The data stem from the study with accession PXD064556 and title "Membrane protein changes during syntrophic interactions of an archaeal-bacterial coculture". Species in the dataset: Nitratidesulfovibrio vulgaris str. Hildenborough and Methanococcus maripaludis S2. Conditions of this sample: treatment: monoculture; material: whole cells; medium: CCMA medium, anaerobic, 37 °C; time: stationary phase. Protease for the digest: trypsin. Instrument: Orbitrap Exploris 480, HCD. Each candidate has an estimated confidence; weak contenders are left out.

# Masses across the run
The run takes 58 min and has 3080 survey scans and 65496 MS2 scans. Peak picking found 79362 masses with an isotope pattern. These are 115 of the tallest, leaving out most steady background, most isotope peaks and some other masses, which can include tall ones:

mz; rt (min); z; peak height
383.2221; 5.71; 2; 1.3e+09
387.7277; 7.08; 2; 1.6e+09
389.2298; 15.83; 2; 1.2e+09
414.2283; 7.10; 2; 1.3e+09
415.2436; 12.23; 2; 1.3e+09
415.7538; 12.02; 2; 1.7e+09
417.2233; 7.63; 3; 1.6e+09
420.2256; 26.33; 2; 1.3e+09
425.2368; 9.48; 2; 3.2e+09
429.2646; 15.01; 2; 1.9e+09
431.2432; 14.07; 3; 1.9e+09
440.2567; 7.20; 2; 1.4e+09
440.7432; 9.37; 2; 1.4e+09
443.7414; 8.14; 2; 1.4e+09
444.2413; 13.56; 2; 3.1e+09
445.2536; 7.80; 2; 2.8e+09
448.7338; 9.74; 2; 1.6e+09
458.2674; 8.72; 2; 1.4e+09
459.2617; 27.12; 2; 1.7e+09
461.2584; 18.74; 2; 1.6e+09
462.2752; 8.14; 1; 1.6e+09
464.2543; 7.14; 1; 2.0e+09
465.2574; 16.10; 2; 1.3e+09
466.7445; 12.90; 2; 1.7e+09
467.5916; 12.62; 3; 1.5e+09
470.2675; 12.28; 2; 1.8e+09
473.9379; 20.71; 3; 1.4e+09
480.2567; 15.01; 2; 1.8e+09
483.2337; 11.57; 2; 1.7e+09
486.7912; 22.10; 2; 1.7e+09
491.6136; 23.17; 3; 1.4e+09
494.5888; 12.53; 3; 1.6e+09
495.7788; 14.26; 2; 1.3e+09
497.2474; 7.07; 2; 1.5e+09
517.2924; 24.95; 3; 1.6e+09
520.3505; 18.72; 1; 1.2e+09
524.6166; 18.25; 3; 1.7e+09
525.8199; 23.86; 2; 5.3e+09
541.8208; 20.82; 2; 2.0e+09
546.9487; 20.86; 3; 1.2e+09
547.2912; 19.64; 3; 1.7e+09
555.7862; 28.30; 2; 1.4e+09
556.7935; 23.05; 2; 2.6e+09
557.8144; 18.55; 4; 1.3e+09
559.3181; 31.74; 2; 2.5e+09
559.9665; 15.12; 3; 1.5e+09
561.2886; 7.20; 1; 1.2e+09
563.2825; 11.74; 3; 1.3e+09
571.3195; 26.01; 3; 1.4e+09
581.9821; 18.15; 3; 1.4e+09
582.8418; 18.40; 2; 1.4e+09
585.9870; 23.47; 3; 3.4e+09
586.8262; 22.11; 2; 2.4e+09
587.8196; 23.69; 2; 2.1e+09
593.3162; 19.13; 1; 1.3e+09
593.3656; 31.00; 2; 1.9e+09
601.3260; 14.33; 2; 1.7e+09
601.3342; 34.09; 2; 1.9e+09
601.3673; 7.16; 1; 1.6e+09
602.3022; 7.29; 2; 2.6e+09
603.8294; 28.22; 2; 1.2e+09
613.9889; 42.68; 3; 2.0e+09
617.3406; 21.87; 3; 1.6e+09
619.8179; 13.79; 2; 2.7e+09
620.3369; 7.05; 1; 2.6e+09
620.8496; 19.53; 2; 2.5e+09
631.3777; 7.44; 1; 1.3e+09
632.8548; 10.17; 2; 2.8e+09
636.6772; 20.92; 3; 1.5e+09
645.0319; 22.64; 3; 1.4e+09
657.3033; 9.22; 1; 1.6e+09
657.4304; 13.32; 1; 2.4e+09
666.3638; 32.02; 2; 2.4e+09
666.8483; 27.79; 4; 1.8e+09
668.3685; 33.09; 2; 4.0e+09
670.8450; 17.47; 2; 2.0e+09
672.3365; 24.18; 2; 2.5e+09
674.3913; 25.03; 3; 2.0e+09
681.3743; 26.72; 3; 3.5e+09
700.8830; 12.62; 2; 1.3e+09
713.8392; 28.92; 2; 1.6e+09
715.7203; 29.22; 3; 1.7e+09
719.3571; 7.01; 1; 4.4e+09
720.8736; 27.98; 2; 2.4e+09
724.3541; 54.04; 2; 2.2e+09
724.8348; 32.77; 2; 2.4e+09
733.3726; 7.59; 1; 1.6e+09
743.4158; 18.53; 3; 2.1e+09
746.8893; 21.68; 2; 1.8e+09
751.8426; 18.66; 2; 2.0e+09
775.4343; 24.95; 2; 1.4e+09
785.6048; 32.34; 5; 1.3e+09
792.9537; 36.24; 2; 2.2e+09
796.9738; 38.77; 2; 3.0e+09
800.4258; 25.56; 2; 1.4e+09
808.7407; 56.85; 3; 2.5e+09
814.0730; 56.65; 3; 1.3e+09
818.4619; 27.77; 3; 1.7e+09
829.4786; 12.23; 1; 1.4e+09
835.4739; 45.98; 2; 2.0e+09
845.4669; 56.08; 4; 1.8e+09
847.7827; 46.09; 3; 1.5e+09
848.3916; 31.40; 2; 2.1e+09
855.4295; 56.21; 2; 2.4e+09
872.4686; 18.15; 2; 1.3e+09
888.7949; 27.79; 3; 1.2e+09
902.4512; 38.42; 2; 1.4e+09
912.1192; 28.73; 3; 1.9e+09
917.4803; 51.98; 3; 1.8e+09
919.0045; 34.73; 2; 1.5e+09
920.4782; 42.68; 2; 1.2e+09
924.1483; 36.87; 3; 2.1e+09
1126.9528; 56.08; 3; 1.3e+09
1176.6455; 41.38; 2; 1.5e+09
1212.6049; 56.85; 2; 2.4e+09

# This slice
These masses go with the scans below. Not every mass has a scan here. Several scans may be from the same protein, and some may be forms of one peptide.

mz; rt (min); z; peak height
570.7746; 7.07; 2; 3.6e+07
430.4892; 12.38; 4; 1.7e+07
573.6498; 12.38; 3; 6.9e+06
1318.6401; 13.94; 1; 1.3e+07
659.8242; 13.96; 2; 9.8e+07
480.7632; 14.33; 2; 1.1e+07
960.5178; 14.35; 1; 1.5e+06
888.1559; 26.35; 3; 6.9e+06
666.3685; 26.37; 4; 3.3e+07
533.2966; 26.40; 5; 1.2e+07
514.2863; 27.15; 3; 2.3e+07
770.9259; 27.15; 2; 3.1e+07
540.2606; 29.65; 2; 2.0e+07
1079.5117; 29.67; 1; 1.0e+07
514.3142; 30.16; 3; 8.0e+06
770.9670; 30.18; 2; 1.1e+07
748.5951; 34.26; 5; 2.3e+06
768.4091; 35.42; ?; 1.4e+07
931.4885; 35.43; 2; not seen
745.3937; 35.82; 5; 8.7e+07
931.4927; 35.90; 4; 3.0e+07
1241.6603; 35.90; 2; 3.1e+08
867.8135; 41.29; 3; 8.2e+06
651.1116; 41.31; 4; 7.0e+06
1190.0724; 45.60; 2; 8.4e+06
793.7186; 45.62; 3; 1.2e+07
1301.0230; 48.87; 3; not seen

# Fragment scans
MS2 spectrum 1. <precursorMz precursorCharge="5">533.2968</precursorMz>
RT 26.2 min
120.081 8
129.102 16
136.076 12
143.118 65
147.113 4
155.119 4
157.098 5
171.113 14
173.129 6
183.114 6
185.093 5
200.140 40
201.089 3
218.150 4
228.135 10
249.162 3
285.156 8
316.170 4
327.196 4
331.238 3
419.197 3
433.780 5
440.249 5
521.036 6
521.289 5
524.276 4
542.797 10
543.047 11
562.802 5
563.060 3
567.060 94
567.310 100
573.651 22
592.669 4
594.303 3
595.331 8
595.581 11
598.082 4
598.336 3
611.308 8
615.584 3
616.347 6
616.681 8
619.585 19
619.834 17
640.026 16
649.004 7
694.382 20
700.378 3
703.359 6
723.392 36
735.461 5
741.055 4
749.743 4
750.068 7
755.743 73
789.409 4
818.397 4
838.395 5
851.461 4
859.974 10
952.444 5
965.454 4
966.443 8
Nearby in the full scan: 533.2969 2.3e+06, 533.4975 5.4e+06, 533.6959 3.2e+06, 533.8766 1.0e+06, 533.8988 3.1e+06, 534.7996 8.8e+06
Proposed sequence: GLNLPSYAKPIVLREENDRPQPR (prob. 0.90)
Labelled peaks:
136.076 imm Y
143.118 a2+
171.113 b2+
285.156 b3+
327.196 y5++
521.289 b10++
573.651 y14+++
616.347 y15+++
616.681 y15+++ isotope
640.026 y16+++
694.382 y17+++
723.392 y18+++
755.743 y19+++
851.461 y14-NH3++
859.974 y14++

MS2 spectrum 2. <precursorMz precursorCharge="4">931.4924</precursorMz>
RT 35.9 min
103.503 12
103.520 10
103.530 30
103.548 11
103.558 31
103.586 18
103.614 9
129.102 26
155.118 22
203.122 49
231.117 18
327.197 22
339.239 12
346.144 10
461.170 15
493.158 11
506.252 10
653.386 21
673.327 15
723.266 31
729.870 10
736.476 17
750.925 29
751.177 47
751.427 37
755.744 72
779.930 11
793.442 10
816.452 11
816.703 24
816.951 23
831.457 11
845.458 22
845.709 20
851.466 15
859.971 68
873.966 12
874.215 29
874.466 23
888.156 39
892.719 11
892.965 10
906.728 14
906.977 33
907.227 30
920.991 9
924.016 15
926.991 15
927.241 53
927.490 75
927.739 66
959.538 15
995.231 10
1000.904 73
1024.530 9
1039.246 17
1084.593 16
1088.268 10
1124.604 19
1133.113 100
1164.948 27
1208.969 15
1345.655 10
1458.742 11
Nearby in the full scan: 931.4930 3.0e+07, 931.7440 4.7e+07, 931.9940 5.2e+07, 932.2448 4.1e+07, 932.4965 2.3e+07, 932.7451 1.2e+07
Against scan 1, this peptide measures about 1060.49 Da heavier. Shared peaks include that scan's y5++, y14++ and y19+++. Shifted by that mass: scan 1's b3+ to 1345.655 (b12+ here).
Proposed sequence: VMDDFDPLKGLNLPSYAKPIVLREENDRPQPR (prob. 0.90)
Labelled peaks:
203.122 a2+
231.117 b2+
327.197 y5++
339.239 internal PLK
346.144 b3+
461.170 b4+
493.158 internal DDFD
506.252 y8++
653.386 y5+
673.327 b12++
723.266 b6+
729.870 b13++
755.744 y19+++
793.442 y20+++
831.457 y21+++
851.466 y14-NH3++
859.971 y14++
873.966 y30++++
874.215 y30++++ isotope
874.466 y30++++ 2nd isotope
888.156 y23+++
906.728 y31++++
906.977 y31++++ isotope
907.227 y31++++ 2nd isotope
924.016 y15++
926.991 prec-H2O++++
927.241 prec-NH3++++
927.490 prec-NH3++++ isotope
927.739 prec-NH3++++ 2nd isotope
959.538 y16++
1000.904 y26+++
1039.246 y27+++
1084.593 y18++
1088.268 y28+++
1124.604 y19-NH3++
1133.113 y19++
1164.948 y30+++
1345.655 b12+
1458.742 b13+

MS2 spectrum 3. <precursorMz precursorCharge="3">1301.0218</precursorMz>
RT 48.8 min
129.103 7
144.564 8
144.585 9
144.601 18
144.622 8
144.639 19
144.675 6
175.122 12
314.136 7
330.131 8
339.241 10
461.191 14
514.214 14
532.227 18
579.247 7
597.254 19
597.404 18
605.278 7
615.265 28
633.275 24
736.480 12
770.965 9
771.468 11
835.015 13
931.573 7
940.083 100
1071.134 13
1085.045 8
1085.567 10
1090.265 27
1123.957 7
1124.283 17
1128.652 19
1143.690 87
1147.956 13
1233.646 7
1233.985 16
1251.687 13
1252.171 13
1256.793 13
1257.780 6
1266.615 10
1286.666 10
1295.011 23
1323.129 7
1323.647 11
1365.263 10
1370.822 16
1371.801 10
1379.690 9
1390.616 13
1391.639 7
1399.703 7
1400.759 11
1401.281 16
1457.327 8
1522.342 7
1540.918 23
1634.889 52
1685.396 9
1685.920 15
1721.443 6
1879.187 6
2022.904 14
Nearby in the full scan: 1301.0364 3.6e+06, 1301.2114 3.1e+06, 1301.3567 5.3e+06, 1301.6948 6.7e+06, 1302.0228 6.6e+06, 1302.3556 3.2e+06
Proposed sequence: TTEEATPEEIAKVMDDFDPLKGLNLPSYAKPIVLR (prob. 0.99)
Labelled peaks:
175.122 y1+
314.136 b3-H2O+
330.131 internal EEA
339.241 internal PLK
461.191 b4+
514.214 b5-H2O+
532.227 b5+
597.404 y5+
605.278 a6+
615.265 b6-H2O+
633.275 b6+
770.965 y14++
771.468 y14++ isotope
835.015 y15++
931.573 y17-NH3++
940.083 y17++
1071.134 y19++
1128.652 y20++
1143.690 y10+
1251.687 y22++
1256.793 y11+
1295.011 prec-H2O+++
1323.129 b24++
1365.263 y24++
1370.822 y12+
1379.690 b25++
1399.703 b13+
1400.759 y25++
1457.327 y26++
1540.918 y14+
1634.889 y29++
1685.396 y30++
1879.187 y17+
2022.904 b18+

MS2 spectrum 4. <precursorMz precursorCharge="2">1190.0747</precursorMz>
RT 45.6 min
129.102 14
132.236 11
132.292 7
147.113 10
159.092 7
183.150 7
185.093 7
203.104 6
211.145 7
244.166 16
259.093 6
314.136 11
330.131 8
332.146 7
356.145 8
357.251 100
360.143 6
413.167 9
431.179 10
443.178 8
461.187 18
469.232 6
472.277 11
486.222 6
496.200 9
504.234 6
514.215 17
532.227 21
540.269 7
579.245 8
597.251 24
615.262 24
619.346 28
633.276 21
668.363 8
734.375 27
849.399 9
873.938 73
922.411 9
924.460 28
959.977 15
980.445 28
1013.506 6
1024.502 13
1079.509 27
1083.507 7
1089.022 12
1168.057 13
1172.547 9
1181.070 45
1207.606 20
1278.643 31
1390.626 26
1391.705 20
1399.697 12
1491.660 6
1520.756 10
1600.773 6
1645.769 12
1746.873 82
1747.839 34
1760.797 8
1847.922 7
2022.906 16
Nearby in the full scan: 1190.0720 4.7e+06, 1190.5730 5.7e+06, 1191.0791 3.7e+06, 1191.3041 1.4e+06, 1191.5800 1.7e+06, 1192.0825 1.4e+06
Relative to scan 3, the neutral mass is about 1521.91 Da lighter. Recurring here: scan 3's b4+, b5+, b6+, b13+ and b18+. Shifted by that mass, divided by the ion's charge: that scan's y29++ to 873.938 (y15++ here), y30++ to 924.460 (y16++ here).
Proposed sequence: TTEEATPEEIAKVMDDFDPLK (prob. 0.99)
Labelled peaks:
129.102 y1-H2O+
147.113 y1+
183.150 internal PL-CO
185.093 b2-H2O+
203.104 b2+
211.145 internal PL
259.093 internal EE
314.136 b3-H2O+
330.131 internal EEA
332.146 b3+
356.145 internal PEE
357.251 y3+
360.143 internal TEE
431.179 internal TEEA
443.178 b4-H2O+
461.187 b4+
469.232 internal PEEI
472.277 y4+
504.234 a5+
514.215 b5-H2O+
532.227 b5+
540.269 internal PEEIA
615.262 b6-H2O+
619.346 y5+
633.276 b6+
668.363 internal PEEIAK
734.375 y6+
849.399 y7+
873.938 y15++
924.460 y16++
959.977 y17++
980.445 y8+
1024.502 y18++
1079.509 y9+
1089.022 y19++
1172.547 b11+
1181.070 prec-H2O++
1207.606 y10+
1278.643 y11+
1399.697 b13+
1520.756 y13+
1645.769 b15+
1746.873 y15+
1760.797 b16+
1847.922 y16+
2022.906 b18+

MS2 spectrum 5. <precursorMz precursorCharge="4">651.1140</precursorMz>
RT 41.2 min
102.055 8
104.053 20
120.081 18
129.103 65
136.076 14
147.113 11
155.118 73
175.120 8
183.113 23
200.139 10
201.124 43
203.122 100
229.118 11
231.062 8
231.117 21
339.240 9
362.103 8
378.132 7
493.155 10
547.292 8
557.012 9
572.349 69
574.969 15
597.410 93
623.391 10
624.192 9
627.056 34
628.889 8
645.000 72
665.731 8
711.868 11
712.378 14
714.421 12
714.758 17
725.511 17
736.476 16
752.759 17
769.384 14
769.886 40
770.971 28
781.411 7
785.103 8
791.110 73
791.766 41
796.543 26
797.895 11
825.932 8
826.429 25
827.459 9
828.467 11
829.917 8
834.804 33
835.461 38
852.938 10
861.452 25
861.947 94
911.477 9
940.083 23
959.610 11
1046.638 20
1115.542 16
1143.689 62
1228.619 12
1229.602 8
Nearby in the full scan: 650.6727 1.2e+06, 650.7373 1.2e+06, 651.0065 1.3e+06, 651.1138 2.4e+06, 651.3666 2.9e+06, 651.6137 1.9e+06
Against scan 2, this peptide measures about 1121.51 Da lighter. Shared peaks include scan 2's b2+. Shifted by that mass, divided by the ion's charge: scan 2's y19++ to 572.349 (y10++ here), y26+++ to 627.056 (y17+++ here), y28+++ to 714.421 (y19+++ here), y30+++ to 791.110 (y21+++ here).
Proposed sequence: VMDDFDPLKGLNLPSYAKPIVLR (prob. 0.99)
Labelled peaks:
104.053 imm M
120.081 imm F
136.076 imm Y
175.120 y1+
200.139 internal AK
203.122 a2+
231.062 internal DD
231.117 b2+
339.240 internal PLK
362.103 internal MDD
378.132 internal DDF
493.155 internal DDFD
547.292 internal PSYAK
557.012 y15+++
572.349 y10++
597.410 y5+
623.391 internal PLKGLN
627.056 y17+++
628.889 y11++
714.421 y19+++
714.758 y19+++ isotope
725.511 y6+
752.759 y20+++
769.384 b14-H2O++
769.886 b14-NH3++
770.971 y14++
791.110 y21+++
796.543 y7+
940.083 y17++
959.610 y8+
1046.638 y9+
1143.689 y10+

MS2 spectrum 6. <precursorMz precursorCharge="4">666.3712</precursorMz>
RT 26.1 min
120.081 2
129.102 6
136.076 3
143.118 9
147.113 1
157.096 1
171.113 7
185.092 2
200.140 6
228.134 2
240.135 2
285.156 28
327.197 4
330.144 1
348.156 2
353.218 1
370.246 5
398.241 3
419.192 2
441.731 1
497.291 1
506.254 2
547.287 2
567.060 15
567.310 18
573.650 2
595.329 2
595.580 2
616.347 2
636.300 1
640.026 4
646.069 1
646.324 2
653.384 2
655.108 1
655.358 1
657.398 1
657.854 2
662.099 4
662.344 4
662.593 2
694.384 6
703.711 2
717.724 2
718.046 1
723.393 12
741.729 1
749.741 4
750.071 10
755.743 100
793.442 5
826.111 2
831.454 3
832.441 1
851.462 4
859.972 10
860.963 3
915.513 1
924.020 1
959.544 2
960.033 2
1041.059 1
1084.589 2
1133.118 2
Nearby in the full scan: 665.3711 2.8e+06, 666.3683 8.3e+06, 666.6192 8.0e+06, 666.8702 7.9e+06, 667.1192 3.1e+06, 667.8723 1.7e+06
The same neutral mass as scan 1, in a different charge state and at about the same time. Shared peaks include scan 1's y5++, y14++, y14+++, y15+++, y16+++, y17+++, y18+++ and y19+++.
Proposed sequence: GLNLPSYAKPIVLREENDRPQPR (prob. 0.99)
Labelled peaks:
136.076 imm Y
143.118 a2+
157.096 internal PS-CO
171.113 b2+
185.092 internal PS
200.140 internal AK
228.134 internal LN
285.156 b3+
327.197 y5++
330.144 internal PSY-H2O
348.156 internal PSY
370.246 a4+
398.241 b4+
419.192 internal PSYA
441.731 y7++
497.291 y4+
506.254 y8++
547.287 internal PSYAK
573.650 y14+++
595.329 y20++++
595.580 y20++++ isotope
616.347 y15+++
640.026 y16+++
653.384 y5+
694.384 y17+++
723.393 y18+++
755.743 y19+++
793.442 y20+++
831.454 y21+++
851.462 y14-NH3++
859.972 y14++
915.513 y15-NH3++
924.020 y15++
959.544 y16++
1041.059 y17++
1084.589 y18++
1133.118 y19++

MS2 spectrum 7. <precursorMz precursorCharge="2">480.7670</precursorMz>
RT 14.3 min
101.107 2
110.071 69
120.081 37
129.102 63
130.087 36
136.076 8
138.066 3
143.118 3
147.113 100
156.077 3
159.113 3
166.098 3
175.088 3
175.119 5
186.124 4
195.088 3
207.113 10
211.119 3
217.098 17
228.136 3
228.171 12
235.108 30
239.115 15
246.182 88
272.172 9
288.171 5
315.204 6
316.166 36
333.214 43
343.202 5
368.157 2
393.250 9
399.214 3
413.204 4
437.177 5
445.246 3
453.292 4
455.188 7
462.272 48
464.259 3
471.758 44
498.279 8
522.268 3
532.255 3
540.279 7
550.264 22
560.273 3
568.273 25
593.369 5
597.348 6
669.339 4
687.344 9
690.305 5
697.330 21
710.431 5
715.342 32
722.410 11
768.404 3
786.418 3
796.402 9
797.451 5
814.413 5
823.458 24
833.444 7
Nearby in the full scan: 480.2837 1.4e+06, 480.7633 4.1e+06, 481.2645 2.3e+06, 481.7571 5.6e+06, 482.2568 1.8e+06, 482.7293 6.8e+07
Proposed sequence: HTESIFVK (prob. 0.90)
Labelled peaks:
101.107 imm K
110.071 imm H
120.081 imm F
129.102 y1-H2O+
130.087 y1-NH3+
147.113 y1+
211.119 a2+
228.171 y2-H2O+
239.115 b2+
246.182 y2+
368.157 b3+
393.250 y3+
437.177 b4-H2O+
455.188 b4+
471.758 prec-H2O++
540.279 a5+
550.264 b5-H2O+
568.273 b5+
593.369 y5+
687.344 a6+
697.330 b6-H2O+
715.342 b6+
722.410 y6+
786.418 a7+
796.402 b7-H2O+
814.413 b7+
823.458 y7+

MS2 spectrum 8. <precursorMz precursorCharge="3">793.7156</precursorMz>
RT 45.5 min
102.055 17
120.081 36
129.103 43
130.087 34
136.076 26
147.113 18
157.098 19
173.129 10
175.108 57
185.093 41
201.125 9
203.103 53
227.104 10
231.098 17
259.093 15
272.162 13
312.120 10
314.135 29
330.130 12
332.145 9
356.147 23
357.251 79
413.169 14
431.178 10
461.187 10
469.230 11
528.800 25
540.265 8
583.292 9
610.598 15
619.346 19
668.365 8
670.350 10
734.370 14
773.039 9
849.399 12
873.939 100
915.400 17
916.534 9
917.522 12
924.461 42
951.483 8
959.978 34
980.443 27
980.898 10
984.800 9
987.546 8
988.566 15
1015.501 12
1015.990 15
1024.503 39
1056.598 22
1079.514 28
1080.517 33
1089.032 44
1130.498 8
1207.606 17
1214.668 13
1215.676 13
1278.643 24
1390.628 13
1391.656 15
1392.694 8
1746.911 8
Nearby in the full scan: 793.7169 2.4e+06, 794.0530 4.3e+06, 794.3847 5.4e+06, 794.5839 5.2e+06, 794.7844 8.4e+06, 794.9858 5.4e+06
Same neutral mass as scan 4, in a different charge state and at about the same time. Recurring here: scan 4's y9+, y10+, y11+, y15++, y16++, y17++, y18++ and y19++.
Proposed sequence: TTEEATPEEIAKVMDDFDPLK (prob. 0.99)
Labelled peaks:
102.055 imm E
120.081 imm F
129.103 y1-H2O+
130.087 y1-NH3+
147.113 y1+
175.108 a2+
185.093 b2-H2O+
203.103 b2+
227.104 internal PE
231.098 internal TE
259.093 internal EE
312.120 internal EEA-H2O
314.135 b3-H2O+
330.130 internal EEA
332.145 b3+
356.147 internal PEE
357.251 y3+
431.178 internal TEEA
461.187 b4+
469.230 internal PEEI
540.265 y9++
619.346 y5+
668.365 internal PEEIAK
734.370 y6+
849.399 y7+
873.939 y15++
924.461 y16++
959.978 y17++
980.443 y8+
1015.501 y18-H2O++
1015.990 y18-NH3++
1024.503 y18++
1079.514 y9+
1080.517 y19-NH3++
1089.032 y19++
1207.606 y10+
1278.643 y11+

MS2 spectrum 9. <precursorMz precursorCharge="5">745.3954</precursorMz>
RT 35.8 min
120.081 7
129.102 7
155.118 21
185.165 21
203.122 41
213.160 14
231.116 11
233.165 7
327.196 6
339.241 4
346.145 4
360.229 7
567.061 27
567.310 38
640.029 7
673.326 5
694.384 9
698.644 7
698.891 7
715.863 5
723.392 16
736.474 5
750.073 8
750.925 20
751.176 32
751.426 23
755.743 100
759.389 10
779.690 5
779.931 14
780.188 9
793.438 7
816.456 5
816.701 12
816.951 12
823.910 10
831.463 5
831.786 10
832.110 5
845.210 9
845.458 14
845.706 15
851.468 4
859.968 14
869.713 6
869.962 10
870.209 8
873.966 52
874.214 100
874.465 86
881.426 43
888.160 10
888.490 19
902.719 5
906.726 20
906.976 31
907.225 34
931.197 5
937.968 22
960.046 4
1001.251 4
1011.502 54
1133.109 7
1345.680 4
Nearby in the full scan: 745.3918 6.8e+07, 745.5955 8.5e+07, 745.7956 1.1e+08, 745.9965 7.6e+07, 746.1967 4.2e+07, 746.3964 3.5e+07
The same neutral mass as scan 2, in a different charge state and at about the same time. Recurring here: that scan's b12++, y5++, y14++, y19++, y19+++, y20+++, y21+++ and y23+++.
Proposed sequence: VMDDFDPLKGLNLPSYAKPIVLREENDRPQPR (prob. 0.90)
Labelled peaks:
120.081 imm F
203.122 a2+
231.116 b2+
327.196 y5++
339.241 internal PLK
346.145 b3+
640.029 y16+++
673.326 b12++
694.384 y17+++
723.392 y18+++
755.743 y19+++
793.438 y20+++
831.463 y21+++
851.468 y14-NH3++
859.968 y14++
888.160 y23+++
888.490 y23+++ isotope
1011.502 y8+
1133.109 y19++

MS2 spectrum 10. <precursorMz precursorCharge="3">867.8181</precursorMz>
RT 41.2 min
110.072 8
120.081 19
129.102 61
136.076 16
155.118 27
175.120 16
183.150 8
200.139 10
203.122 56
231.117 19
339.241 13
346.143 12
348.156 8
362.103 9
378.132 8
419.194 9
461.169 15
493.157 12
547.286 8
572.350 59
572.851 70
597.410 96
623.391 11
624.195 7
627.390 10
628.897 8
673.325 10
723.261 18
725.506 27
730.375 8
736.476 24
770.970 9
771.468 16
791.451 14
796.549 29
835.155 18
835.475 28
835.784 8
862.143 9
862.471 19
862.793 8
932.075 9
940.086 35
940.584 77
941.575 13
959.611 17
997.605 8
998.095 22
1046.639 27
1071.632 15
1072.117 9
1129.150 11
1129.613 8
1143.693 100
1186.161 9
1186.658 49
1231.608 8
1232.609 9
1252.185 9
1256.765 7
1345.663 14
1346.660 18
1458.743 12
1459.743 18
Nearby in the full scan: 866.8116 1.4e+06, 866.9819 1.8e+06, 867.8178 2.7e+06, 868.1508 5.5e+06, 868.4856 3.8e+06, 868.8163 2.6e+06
Same neutral mass as scan 5, at another charge and at about the same time. Recurring here: scan 5's y7+, y8+, y9+, y10+, y10++, y11++, y14++ and y17++.
Proposed sequence: VMDDFDPLKGLNLPSYAKPIVLR (prob. 0.90)
Labelled peaks:
120.081 imm F
136.076 imm Y
175.120 y1+
200.139 internal AK
203.122 a2+
231.117 b2+
339.241 internal PLK
346.143 b3+
348.156 internal PSY
362.103 internal MDD
378.132 internal DDF
419.194 internal PSYA
461.169 b4+
493.157 internal DDFD
547.286 internal PSYAK
572.350 y10++
572.851 y10++ isotope
597.410 y5+
623.391 internal PLKGLN
628.897 y11++
673.325 b12++
723.261 b6+
725.506 y6+
770.970 y14++
771.468 y14++ isotope
796.549 y7+
862.143 prec-NH3+++
862.471 prec-NH3+++ isotope
940.086 y17++
940.584 y17++ isotope
959.611 y8+
997.605 y18++
1046.639 y9+
1143.693 y10+
1186.161 y21++
1231.608 b11+
1232.609 b11+ isotope
1256.765 y11+
1345.663 b12+
1346.660 b12+ isotope
1458.743 b13+
1459.743 b13+ isotope

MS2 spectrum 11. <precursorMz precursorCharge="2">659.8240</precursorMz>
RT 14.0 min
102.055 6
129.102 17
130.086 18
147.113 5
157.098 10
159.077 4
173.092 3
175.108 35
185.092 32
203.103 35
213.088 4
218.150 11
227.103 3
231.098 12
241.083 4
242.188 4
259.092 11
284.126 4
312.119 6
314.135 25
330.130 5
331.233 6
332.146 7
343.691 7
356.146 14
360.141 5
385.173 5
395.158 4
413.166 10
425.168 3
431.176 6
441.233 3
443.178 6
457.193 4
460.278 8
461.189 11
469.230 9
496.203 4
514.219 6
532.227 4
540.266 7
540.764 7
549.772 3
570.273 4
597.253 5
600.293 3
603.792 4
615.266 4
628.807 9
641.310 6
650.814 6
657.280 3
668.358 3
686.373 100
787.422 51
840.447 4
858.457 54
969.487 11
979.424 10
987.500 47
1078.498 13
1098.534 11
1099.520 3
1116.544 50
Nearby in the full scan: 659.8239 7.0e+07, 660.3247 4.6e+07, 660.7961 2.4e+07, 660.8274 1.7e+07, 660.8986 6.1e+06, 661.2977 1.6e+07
Compared with scan 8, this peptide measures about 1060.49 Da lighter. Shared peaks include that scan's b2+, b3+, b4+ and y1+. Shifted by that mass, divided by the ion's charge: that scan's y11+ to 218.150 (y2+ here), y15++ to 343.691 (y6++ here).
Proposed sequence: TTEEATPEEIAK (prob. 0.99)
Labelled peaks:
102.055 imm E
129.102 y1-H2O+
130.086 y1-NH3+
147.113 y1+
173.092 internal AT
175.108 a2+
185.092 b2-H2O+
203.103 b2+
213.088 internal TE-H2O
218.150 y2+
227.103 internal PE
231.098 internal TE
241.083 internal EE-H2O
259.092 internal EE
312.119 internal EEA-H2O
314.135 b3-H2O+
330.130 internal EEA
331.233 y3+
332.146 b3+
343.691 y6++
356.146 internal PEE
360.141 internal TEE
431.176 internal TEEA
443.178 b4-H2O+
457.193 internal TPEE
460.278 y4+
461.189 b4+
469.230 internal PEEI
514.219 b5-H2O+
532.227 b5+
540.266 internal PEEIA
549.772 y10-H2O++
600.293 y11-H2O++
615.266 b6-H2O+
650.814 prec-H2O++
668.358 y6-H2O+
686.373 y6+
787.422 y7+
840.447 y8-H2O+
858.457 y8+
969.487 y9-H2O+
987.500 y9+
1098.534 y10-H2O+
1099.520 y10-NH3+
1116.544 y10+

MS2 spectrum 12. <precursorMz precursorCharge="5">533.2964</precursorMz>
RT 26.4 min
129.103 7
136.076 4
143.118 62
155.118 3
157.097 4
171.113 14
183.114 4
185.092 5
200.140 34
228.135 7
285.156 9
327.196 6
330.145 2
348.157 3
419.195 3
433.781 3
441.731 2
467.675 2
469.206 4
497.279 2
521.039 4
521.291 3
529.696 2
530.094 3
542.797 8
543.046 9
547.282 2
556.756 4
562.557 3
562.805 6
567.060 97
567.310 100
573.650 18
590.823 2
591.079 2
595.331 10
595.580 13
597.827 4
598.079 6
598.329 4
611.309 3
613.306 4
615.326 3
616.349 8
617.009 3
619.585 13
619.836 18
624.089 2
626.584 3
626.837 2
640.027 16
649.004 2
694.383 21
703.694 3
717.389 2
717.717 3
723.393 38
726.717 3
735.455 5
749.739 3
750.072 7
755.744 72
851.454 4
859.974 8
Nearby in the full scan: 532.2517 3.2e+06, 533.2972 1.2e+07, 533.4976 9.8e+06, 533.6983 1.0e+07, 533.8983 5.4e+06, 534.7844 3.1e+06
Same precursor as scan 1 and at about the same time. Recurring here: that scan's y5++, y14++, y14+++, y15+++, y16+++, y17+++, y18+++ and y19+++.
Proposed sequence: GLNLPSYAKPIVLREENDRPQPR (prob. 0.99)
Labelled peaks:
136.076 imm Y
143.118 a2+
171.113 b2+
285.156 b3+
327.196 y5++
330.145 internal PSY-H2O
348.157 internal PSY
419.195 internal PSYA
441.731 y7++
497.279 y4+
521.291 b10++
529.696 prec-H2O^5
573.650 y14+++
616.349 y15+++
640.027 y16+++
694.383 y17+++
723.393 y18+++
755.744 y19+++
851.454 y14-NH3++
859.974 y14++

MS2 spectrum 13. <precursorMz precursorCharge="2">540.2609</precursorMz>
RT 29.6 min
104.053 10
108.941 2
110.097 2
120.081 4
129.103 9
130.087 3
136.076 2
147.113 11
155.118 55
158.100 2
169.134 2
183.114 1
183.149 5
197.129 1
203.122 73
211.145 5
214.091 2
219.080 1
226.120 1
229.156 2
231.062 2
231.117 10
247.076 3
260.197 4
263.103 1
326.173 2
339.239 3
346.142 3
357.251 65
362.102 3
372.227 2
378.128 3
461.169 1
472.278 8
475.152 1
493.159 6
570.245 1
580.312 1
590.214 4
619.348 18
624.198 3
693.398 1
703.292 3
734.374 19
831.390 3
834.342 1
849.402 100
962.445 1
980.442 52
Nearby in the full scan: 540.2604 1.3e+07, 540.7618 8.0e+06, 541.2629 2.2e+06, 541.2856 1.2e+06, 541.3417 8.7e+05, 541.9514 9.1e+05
Compared with scan 8, the neutral mass is about 1299.62 Da lighter. Shared peaks include that scan's y1+, y3+, y5+, y6+, y7+ and y8+.
Proposed sequence: VMDDFDPLK (prob. 0.99)
Labelled peaks:
104.053 imm M
120.081 imm F
129.103 y1-H2O+
130.087 y1-NH3+
147.113 y1+
183.149 internal PL-CO
203.122 a2+
211.145 internal PL
219.080 internal MD-CO
231.062 internal DD
231.117 b2+
247.076 internal MD
260.197 y2+
263.103 internal DF
326.173 internal DPL
339.239 y3-H2O+
346.142 b3+
357.251 y3+
362.102 internal MDD
378.128 internal DDF
461.169 b4+
472.278 y4+
493.159 internal DDFD
619.348 y5+
734.374 y6+
831.390 y7-H2O+
849.402 y7+
980.442 y8+

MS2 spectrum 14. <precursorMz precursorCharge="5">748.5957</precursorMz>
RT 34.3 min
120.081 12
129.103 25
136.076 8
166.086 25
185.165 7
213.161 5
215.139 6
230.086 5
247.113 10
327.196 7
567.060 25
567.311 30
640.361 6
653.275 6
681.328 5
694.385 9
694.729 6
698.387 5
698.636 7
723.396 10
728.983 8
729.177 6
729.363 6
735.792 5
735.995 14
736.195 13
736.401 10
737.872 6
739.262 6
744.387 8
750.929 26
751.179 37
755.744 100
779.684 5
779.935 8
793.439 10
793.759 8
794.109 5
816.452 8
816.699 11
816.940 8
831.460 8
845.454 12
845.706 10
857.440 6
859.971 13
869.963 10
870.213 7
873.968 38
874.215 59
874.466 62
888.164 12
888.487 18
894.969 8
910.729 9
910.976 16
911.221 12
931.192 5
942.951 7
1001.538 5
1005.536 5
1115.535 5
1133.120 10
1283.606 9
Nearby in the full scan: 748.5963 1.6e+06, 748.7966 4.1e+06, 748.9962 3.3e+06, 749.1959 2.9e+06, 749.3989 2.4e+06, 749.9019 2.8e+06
Compared with scan 9, this peptide measures about 16.00 Da heavier. Recurring here: scan 9's y14++, y17+++, y18+++, y19++, y19+++, y20+++, y21+++ and y23+++. Shifted by that mass, divided by the ion's charge: that scan's b2+ to 247.113, b12++ to 681.328.
Proposed sequence: VM[+15.9949]DDFDPLKGLNLPSYAKPIVLREENDRPQPR (prob. 0.90)
Labelled peaks:
120.081 imm F
136.076 imm Y
247.113 b2+
327.196 y5++
681.328 b12++
694.385 y17+++
723.396 y18+++
729.363 b13-NH3++
735.792 prec-CH4SO^5
735.995 prec-CH4SO^5 isotope
736.195 prec-CH4SO^5 2nd isotope
736.401 prec-CH4SO^5 3rd isotope
737.872 b13++
739.262 b6+
744.387 b20+++
755.744 y19+++
793.439 y20+++
831.460 y21+++
859.971 y14++
888.164 y23+++
1133.120 y19++

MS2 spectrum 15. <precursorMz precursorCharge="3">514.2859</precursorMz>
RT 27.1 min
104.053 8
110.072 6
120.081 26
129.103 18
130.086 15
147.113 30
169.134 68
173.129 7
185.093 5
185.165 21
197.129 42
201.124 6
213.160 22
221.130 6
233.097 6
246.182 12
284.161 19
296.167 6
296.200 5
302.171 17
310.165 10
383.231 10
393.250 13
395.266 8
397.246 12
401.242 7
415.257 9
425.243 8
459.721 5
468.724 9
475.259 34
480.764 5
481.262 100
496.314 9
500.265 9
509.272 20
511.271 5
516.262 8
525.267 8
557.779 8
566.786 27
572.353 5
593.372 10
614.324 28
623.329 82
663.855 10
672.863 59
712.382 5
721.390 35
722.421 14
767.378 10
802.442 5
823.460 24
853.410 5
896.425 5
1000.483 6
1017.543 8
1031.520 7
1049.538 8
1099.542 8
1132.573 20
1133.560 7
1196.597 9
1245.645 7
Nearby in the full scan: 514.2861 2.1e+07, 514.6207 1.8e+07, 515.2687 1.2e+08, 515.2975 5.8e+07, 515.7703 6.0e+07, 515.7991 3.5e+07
Against scan 7, the neutral mass is about 580.32 Da heavier. The peaks in common include scan 7's y1+, y2+, y3+, y5+, y6+ and y7+.
Proposed sequence: VPVIDGHTESIFVK (prob. 0.99)
Labelled peaks:
110.072 imm H
120.081 imm F
129.103 y1-H2O+
130.086 y1-NH3+
147.113 y1+
169.134 a2+
173.129 internal SI-CO
185.165 internal VI-CO
197.129 b2+
201.124 internal SI
213.160 internal VI
246.182 y2+
296.200 b3+
393.250 y3+
425.243 internal PVID
480.764 y8++
481.262 y13+++
500.265 y9-H2O++
509.272 y9++
557.779 y10-H2O++
566.786 y10++
593.372 y5+
614.324 y11-H2O++
623.329 y11++
663.855 y12-H2O++
672.863 y12++
712.382 y13-H2O++
721.390 y13++
722.421 y6+
823.460 y7+
1017.543 y9+
1132.573 y10+
1245.645 y11+

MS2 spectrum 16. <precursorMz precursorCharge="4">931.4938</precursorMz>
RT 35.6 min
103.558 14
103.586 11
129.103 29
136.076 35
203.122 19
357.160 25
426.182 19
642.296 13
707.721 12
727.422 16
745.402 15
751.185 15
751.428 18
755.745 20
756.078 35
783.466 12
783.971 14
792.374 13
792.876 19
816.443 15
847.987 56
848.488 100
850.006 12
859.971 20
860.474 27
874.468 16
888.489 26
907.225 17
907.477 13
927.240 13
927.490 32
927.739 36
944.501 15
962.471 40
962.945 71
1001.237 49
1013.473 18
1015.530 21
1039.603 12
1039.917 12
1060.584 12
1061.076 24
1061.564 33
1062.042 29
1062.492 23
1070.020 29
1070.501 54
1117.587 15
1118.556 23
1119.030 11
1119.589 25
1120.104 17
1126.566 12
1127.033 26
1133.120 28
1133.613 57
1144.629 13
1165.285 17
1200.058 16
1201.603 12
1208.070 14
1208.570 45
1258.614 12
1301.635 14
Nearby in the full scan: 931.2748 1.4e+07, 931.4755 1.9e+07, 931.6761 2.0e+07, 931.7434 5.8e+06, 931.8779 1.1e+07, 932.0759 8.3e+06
Same neutral mass as scan 9, in a different charge state and at about the same time. Recurring here: scan 9's y14++, y19++ and y19+++.
Proposed sequence: VMDDFDPLKGLNLPSYAKPIVLREENDRPQPR (prob. 0.60); another sequence or form (prob. 0.40)
Labelled peaks:
136.076 imm Y
203.122 a2+
755.745 y19+++
756.078 y19+++ isotope
859.971 y14++
860.474 y14++ isotope
927.240 prec-NH3++++
927.490 prec-NH3++++ isotope
927.739 prec-NH3++++ 2nd isotope
1133.120 y19++
1133.613 y19++ isotope

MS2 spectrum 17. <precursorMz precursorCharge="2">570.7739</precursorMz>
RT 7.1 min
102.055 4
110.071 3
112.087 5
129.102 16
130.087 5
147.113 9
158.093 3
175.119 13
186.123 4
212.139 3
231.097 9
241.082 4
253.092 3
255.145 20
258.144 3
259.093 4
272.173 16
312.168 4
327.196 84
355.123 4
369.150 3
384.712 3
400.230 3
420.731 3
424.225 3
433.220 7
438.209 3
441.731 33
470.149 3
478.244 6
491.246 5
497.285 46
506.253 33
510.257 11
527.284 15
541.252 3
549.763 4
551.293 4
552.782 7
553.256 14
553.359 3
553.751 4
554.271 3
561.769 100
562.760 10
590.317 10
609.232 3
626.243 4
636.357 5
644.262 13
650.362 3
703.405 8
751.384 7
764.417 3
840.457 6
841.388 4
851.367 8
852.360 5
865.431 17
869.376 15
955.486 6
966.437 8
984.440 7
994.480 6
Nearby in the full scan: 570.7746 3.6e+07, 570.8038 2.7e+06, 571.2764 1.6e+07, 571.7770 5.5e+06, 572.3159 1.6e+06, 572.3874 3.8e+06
Against scan 12, this peptide measures about 1521.91 Da lighter. Recurring here: that scan's y4+, y5++ and y7++.
Proposed sequence: EENDRPQPR (prob. 0.99)
Labelled peaks:
102.055 a1+
112.087 imm R-NH3
158.093 y1-NH3+
175.119 y1+
231.097 a2+
241.082 b2-H2O+
255.145 y2-NH3+
259.093 b2+
272.173 y2+
327.196 y5++
355.123 b3-H2O+
384.712 y6++
400.230 y3+
433.220 y7-NH3++
441.731 y7++
470.149 b4-H2O+
497.285 y4+
506.253 y8++
561.769 prec-H2O++
636.357 y5-NH3+
644.262 b5+
751.384 y6-NH3+
851.367 b7-H2O+
865.431 y7-NH3+
869.376 b7+
966.437 b8+
994.480 y8-NH3+

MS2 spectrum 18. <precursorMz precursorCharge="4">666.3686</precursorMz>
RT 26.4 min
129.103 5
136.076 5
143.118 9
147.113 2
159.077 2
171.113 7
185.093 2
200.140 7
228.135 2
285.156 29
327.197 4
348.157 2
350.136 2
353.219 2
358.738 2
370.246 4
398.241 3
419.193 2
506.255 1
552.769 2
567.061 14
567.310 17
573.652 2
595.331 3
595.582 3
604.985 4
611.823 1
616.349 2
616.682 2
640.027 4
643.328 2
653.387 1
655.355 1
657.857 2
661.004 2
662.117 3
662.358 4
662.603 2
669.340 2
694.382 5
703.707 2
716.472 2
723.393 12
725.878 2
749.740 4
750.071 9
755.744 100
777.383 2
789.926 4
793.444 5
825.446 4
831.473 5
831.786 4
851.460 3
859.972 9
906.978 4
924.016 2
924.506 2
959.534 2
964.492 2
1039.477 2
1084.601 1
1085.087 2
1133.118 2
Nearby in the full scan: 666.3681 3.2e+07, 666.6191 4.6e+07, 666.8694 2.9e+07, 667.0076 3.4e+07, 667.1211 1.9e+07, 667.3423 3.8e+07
Same neutral mass as scan 12, in a different charge state and at about the same time. Recurring here: that scan's y5++, y14++, y14+++, y15+++, y16+++, y17+++, y18+++ and y19+++.
Proposed sequence: GLNLPSYAKPIVLREENDRPQPR (prob. 0.90)
Labelled peaks:
136.076 imm Y
143.118 a2+
171.113 b2+
185.093 internal PS
200.140 internal AK
228.135 internal LN
285.156 b3+
327.197 y5++
348.157 internal PSY
370.246 a4+
398.241 b4+
419.193 internal PSYA
506.255 y8++
573.652 y14+++
595.331 y20++++
595.582 y20++++ isotope
616.349 y15+++
616.682 y15+++ isotope
640.027 y16+++
653.387 y5+
662.117 prec-NH3++++
694.382 y17+++
723.393 y18+++
755.744 y19+++
793.444 y20+++
851.460 y14-NH3++
859.972 y14++
924.016 y15++
959.534 y16++
1133.118 y19++

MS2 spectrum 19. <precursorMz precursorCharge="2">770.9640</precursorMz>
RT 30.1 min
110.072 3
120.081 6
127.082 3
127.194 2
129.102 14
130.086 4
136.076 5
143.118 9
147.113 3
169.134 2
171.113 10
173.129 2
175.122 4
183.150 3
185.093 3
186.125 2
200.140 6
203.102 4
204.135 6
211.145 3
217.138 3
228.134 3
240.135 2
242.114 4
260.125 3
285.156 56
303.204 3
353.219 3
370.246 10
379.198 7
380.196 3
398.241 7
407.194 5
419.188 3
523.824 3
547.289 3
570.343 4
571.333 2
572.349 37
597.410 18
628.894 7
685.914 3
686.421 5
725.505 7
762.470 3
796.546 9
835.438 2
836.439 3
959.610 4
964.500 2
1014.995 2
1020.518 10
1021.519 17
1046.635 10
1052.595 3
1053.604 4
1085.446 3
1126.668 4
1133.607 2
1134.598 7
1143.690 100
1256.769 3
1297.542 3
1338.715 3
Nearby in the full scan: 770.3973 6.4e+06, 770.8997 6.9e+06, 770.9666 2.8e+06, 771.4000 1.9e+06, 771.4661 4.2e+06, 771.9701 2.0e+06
Compared with scan 5, the neutral mass is about 1060.51 Da lighter. The peaks in common include that scan's y5+, y6+, y7+, y8+, y9+, y10+, y10++ and y11++.
Proposed sequence: GLNLPSYAKPIVLR (prob. 0.99)
Labelled peaks:
136.076 imm Y
143.118 a2+
171.113 b2+
175.122 y1+
183.150 internal LP-CO
185.093 internal PS
200.140 internal AK
211.145 internal LP
228.134 internal LN
285.156 b3+
370.246 y3-NH3+
398.241 b4+
523.824 y9++
547.289 internal PSYAK
572.349 y10++
597.410 y5+
628.894 y11++
685.914 y12++
725.505 y6+
796.546 y7+
959.610 y8+
1046.635 y9+
1126.668 y10-NH3+
1143.690 y10+
1256.769 y11+
Probably co-isolated: TTGFIGQNMSSIVGK (2+, m/z 770.40): y1+ 147.113, b2+ 203.102, y2+ 204.135, b3+ 260.125, y3+ 303.204, b4+ 407.194, y8+ 835.438, y10+ 1020.518, y11+ 1133.607

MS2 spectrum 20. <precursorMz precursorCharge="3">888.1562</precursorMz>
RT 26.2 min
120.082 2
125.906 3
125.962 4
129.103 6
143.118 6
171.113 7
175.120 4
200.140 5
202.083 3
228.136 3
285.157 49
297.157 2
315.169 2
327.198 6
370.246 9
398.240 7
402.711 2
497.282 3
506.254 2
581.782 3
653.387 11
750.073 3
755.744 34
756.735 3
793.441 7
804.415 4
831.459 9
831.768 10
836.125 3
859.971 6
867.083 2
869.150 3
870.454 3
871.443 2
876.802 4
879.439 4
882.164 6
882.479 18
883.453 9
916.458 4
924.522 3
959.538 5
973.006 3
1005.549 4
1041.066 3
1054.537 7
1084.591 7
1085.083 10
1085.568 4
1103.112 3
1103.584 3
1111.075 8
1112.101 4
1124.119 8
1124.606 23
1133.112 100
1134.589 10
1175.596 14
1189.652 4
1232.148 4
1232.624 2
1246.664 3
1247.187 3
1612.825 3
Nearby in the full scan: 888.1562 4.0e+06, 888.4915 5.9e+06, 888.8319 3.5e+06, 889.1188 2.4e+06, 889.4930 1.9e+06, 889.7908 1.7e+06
Same neutral mass as scan 1, at another charge and at about the same time. The peaks in common include scan 1's b2+, b3+, y5++ and y14++.
Proposed sequence: GLNLPSYAKPIVLREENDRPQPR (prob. 0.99)
Labelled peaks:
143.118 a2+
171.113 b2+
175.120 y1+
200.140 internal AK
228.136 internal LN
285.157 b3+
327.198 y5++
370.246 a4+
398.240 b4+
497.282 y4+
506.254 y8++
653.387 y5+
793.441 y20+++
831.459 y21+++
859.971 y14++
869.150 y22+++
882.479 prec-NH3+++
959.538 y16++
1005.549 b18++
1041.066 y17++
1084.591 y18++
1124.119 y19-H2O++
1124.606 y19-NH3++
1133.112 y19++
1189.652 y20++
1246.664 y21++

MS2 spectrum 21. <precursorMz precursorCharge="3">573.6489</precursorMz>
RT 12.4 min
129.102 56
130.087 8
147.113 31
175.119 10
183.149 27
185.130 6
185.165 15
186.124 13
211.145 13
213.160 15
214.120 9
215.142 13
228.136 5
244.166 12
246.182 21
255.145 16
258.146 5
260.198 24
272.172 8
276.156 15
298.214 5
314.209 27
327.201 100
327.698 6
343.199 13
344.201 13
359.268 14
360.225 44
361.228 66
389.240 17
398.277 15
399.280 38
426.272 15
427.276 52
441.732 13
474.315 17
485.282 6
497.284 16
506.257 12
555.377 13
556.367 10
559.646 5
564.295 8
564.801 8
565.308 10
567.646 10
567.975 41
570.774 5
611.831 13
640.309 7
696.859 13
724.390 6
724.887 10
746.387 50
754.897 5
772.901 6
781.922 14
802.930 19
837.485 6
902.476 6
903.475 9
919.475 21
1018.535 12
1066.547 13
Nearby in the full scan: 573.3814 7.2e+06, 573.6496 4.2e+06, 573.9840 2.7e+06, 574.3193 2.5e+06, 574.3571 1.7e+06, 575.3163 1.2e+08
Against scan 17, this peptide measures about 578.39 Da heavier. Shared peaks include scan 17's y1+, y2+, y4+, y7++ and y8++. Moved by the same mass: that scan's b2+ to 837.485 (b7+ here).
Proposed sequence: PIVLREENDRPQPR (prob. 0.99)
Labelled peaks:
175.119 y1+
183.149 a2+
211.145 b2+
255.145 y2-NH3+
272.172 y2+
441.732 y7++
497.284 y4+
506.257 y8++
567.646 prec-H2O+++
567.975 prec-NH3+++
570.774 y9++
611.831 b10++
640.309 y10-NH3++
696.859 y11-NH3++
724.390 b12++
724.887 b12++ isotope
746.387 y12-NH3++
754.897 y12++
802.930 y13-NH3++
837.485 b7+
1066.547 b9+

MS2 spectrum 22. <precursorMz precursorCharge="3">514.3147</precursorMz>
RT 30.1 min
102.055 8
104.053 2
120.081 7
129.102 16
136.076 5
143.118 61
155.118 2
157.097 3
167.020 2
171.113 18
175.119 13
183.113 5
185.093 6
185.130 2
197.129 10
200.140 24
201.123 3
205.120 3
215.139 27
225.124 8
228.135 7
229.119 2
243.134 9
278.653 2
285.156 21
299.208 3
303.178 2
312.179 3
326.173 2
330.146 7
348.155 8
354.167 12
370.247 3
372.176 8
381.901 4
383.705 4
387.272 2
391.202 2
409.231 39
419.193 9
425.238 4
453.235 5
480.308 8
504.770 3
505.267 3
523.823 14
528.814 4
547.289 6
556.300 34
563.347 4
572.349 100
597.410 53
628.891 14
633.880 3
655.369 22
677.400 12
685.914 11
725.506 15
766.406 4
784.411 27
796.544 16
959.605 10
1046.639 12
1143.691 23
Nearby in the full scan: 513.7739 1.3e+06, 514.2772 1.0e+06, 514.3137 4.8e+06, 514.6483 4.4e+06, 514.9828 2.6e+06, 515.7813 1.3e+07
The same neutral mass as scan 19, at another charge and at about the same time. Recurring here: scan 19's y7+, y8+, y9+, y9++, y10+, y10++, y11++ and y12++.
Proposed sequence: GLNLPSYAKPIVLR (prob. 0.99)
Labelled peaks:
136.076 imm Y
143.118 a2+
157.097 internal PS-CO
171.113 b2+
175.119 y1+
185.093 internal PS
200.140 internal AK
228.135 internal LN
285.156 b3+
299.208 y5++
330.146 internal PSY-H2O
348.155 internal PSY
370.247 y3-NH3+
387.272 y3+
419.193 internal PSYA
480.308 y8++
523.823 y9++
547.289 internal PSYAK
563.347 y10-H2O++
572.349 y10++
597.410 y5+
628.891 y11++
677.400 y12-NH3++
685.914 y12++
725.506 y6+
796.544 y7+
959.605 y8+
1046.639 y9+
1143.691 y10+

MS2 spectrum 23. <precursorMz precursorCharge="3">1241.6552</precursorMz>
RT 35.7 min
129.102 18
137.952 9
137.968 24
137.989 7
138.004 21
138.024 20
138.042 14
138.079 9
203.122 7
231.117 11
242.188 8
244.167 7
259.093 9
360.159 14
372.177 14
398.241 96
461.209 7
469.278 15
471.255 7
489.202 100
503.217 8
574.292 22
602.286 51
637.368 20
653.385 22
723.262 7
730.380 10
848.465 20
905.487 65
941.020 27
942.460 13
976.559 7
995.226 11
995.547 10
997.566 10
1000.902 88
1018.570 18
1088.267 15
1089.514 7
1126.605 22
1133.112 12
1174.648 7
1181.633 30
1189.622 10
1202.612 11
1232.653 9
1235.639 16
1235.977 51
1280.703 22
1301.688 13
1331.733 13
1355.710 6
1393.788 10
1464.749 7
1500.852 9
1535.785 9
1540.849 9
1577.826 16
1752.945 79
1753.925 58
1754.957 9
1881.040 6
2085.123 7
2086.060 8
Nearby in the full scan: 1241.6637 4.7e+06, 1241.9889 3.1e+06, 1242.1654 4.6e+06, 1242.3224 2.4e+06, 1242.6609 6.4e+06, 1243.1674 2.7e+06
The same neutral mass as scan 2, in a different charge state and at about the same time. Shared peaks include scan 2's b2+, b6+, y5+ and y19++.
Proposed sequence: VMDDFDPLKGLNLPSYAKPIVLREENDRPQPR (prob. 0.60); another sequence or form (prob. 0.40)
Labelled peaks:
203.122 a2+
231.117 b2+
653.385 y5+
723.262 b6+
1126.605 y29+++
1133.112 y19++
1235.639 prec-H2O+++
1235.977 prec-NH3+++
1331.733 y23++
1500.852 y26++
1535.785 b27++
Probably co-isolated: MVEEIKPDFIVYIGPNPAAPGPK (2+, m/z 1241.66): y2+ 244.167, b3+ 360.159, y4+ 398.241, y5+ 469.278, b4+ 489.202, b5+ 602.286, y7+ 637.368, b6+ 730.380, y9+ 848.465, y10+ 905.487, b8+ 942.460, y11+ 1018.570, y12+ 1181.633, b10+ 1202.612, y13+ 1280.703, b11+ 1301.688, y14+ 1393.788, b12+ 1464.749, y15+ 1540.849, b13+ 1577.826, y17+ 1752.945, y18+ 1881.040

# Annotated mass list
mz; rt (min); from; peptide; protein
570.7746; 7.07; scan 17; EENDRPQPR; asd
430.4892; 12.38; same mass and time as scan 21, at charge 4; PIVLREENDRPQPR; asd
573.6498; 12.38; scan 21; PIVLREENDRPQPR; asd
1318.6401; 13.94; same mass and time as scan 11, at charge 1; TTEEATPEEIAK; asd
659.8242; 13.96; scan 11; TTEEATPEEIAK; asd
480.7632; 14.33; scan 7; HTESIFVK; asd
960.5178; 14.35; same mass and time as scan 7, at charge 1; HTESIFVK; asd
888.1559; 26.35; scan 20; GLNLPSYAKPIVLREENDRPQPR; asd
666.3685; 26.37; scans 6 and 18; GLNLPSYAKPIVLREENDRPQPR; asd
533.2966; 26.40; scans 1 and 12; GLNLPSYAKPIVLREENDRPQPR; asd
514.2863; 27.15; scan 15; VPVIDGHTESIFVK; asd
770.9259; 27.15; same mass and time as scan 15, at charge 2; VPVIDGHTESIFVK; asd
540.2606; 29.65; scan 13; VMDDFDPLK; asd
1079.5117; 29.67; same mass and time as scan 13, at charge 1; VMDDFDPLK; asd
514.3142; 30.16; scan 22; GLNLPSYAKPIVLR; asd
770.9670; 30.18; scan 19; GLNLPSYAKPIVLR; asd
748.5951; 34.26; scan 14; VM[+15.9949]DDFDPLKGLNLPSYAKPIVLREENDRPQPR; asd
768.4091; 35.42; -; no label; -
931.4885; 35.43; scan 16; VMDDFDPLKGLNLPSYAKPIVLREENDRPQPR (uncertain); asd, if the peptide is right
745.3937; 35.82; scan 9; VMDDFDPLKGLNLPSYAKPIVLREENDRPQPR; asd
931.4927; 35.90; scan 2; VMDDFDPLKGLNLPSYAKPIVLREENDRPQPR; asd
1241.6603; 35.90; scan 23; VMDDFDPLKGLNLPSYAKPIVLREENDRPQPR (uncertain); asd, if the peptide is right
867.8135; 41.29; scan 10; VMDDFDPLKGLNLPSYAKPIVLR; asd
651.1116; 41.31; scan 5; VMDDFDPLKGLNLPSYAKPIVLR; asd
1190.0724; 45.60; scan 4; TTEEATPEEIAKVMDDFDPLK; asd
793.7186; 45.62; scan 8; TTEEATPEEIAKVMDDFDPLK; asd
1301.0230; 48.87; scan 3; TTEEATPEEIAKVMDDFDPLKGLNLPSYAKPIVLR; asd

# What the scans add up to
- Scans 1, 2, 3, 4, 5, 6, 7, 8, 9, 10, 11, 12, 13, 14, 15, 17, 18, 19, 20, 21 and 22: 12 peptides of Aspartate-semialdehyde dehydrogenase (asd, Q6LXG0). These scans cover residues 238-295 of its 348 residues. Scans 16 and 23 may belong here too.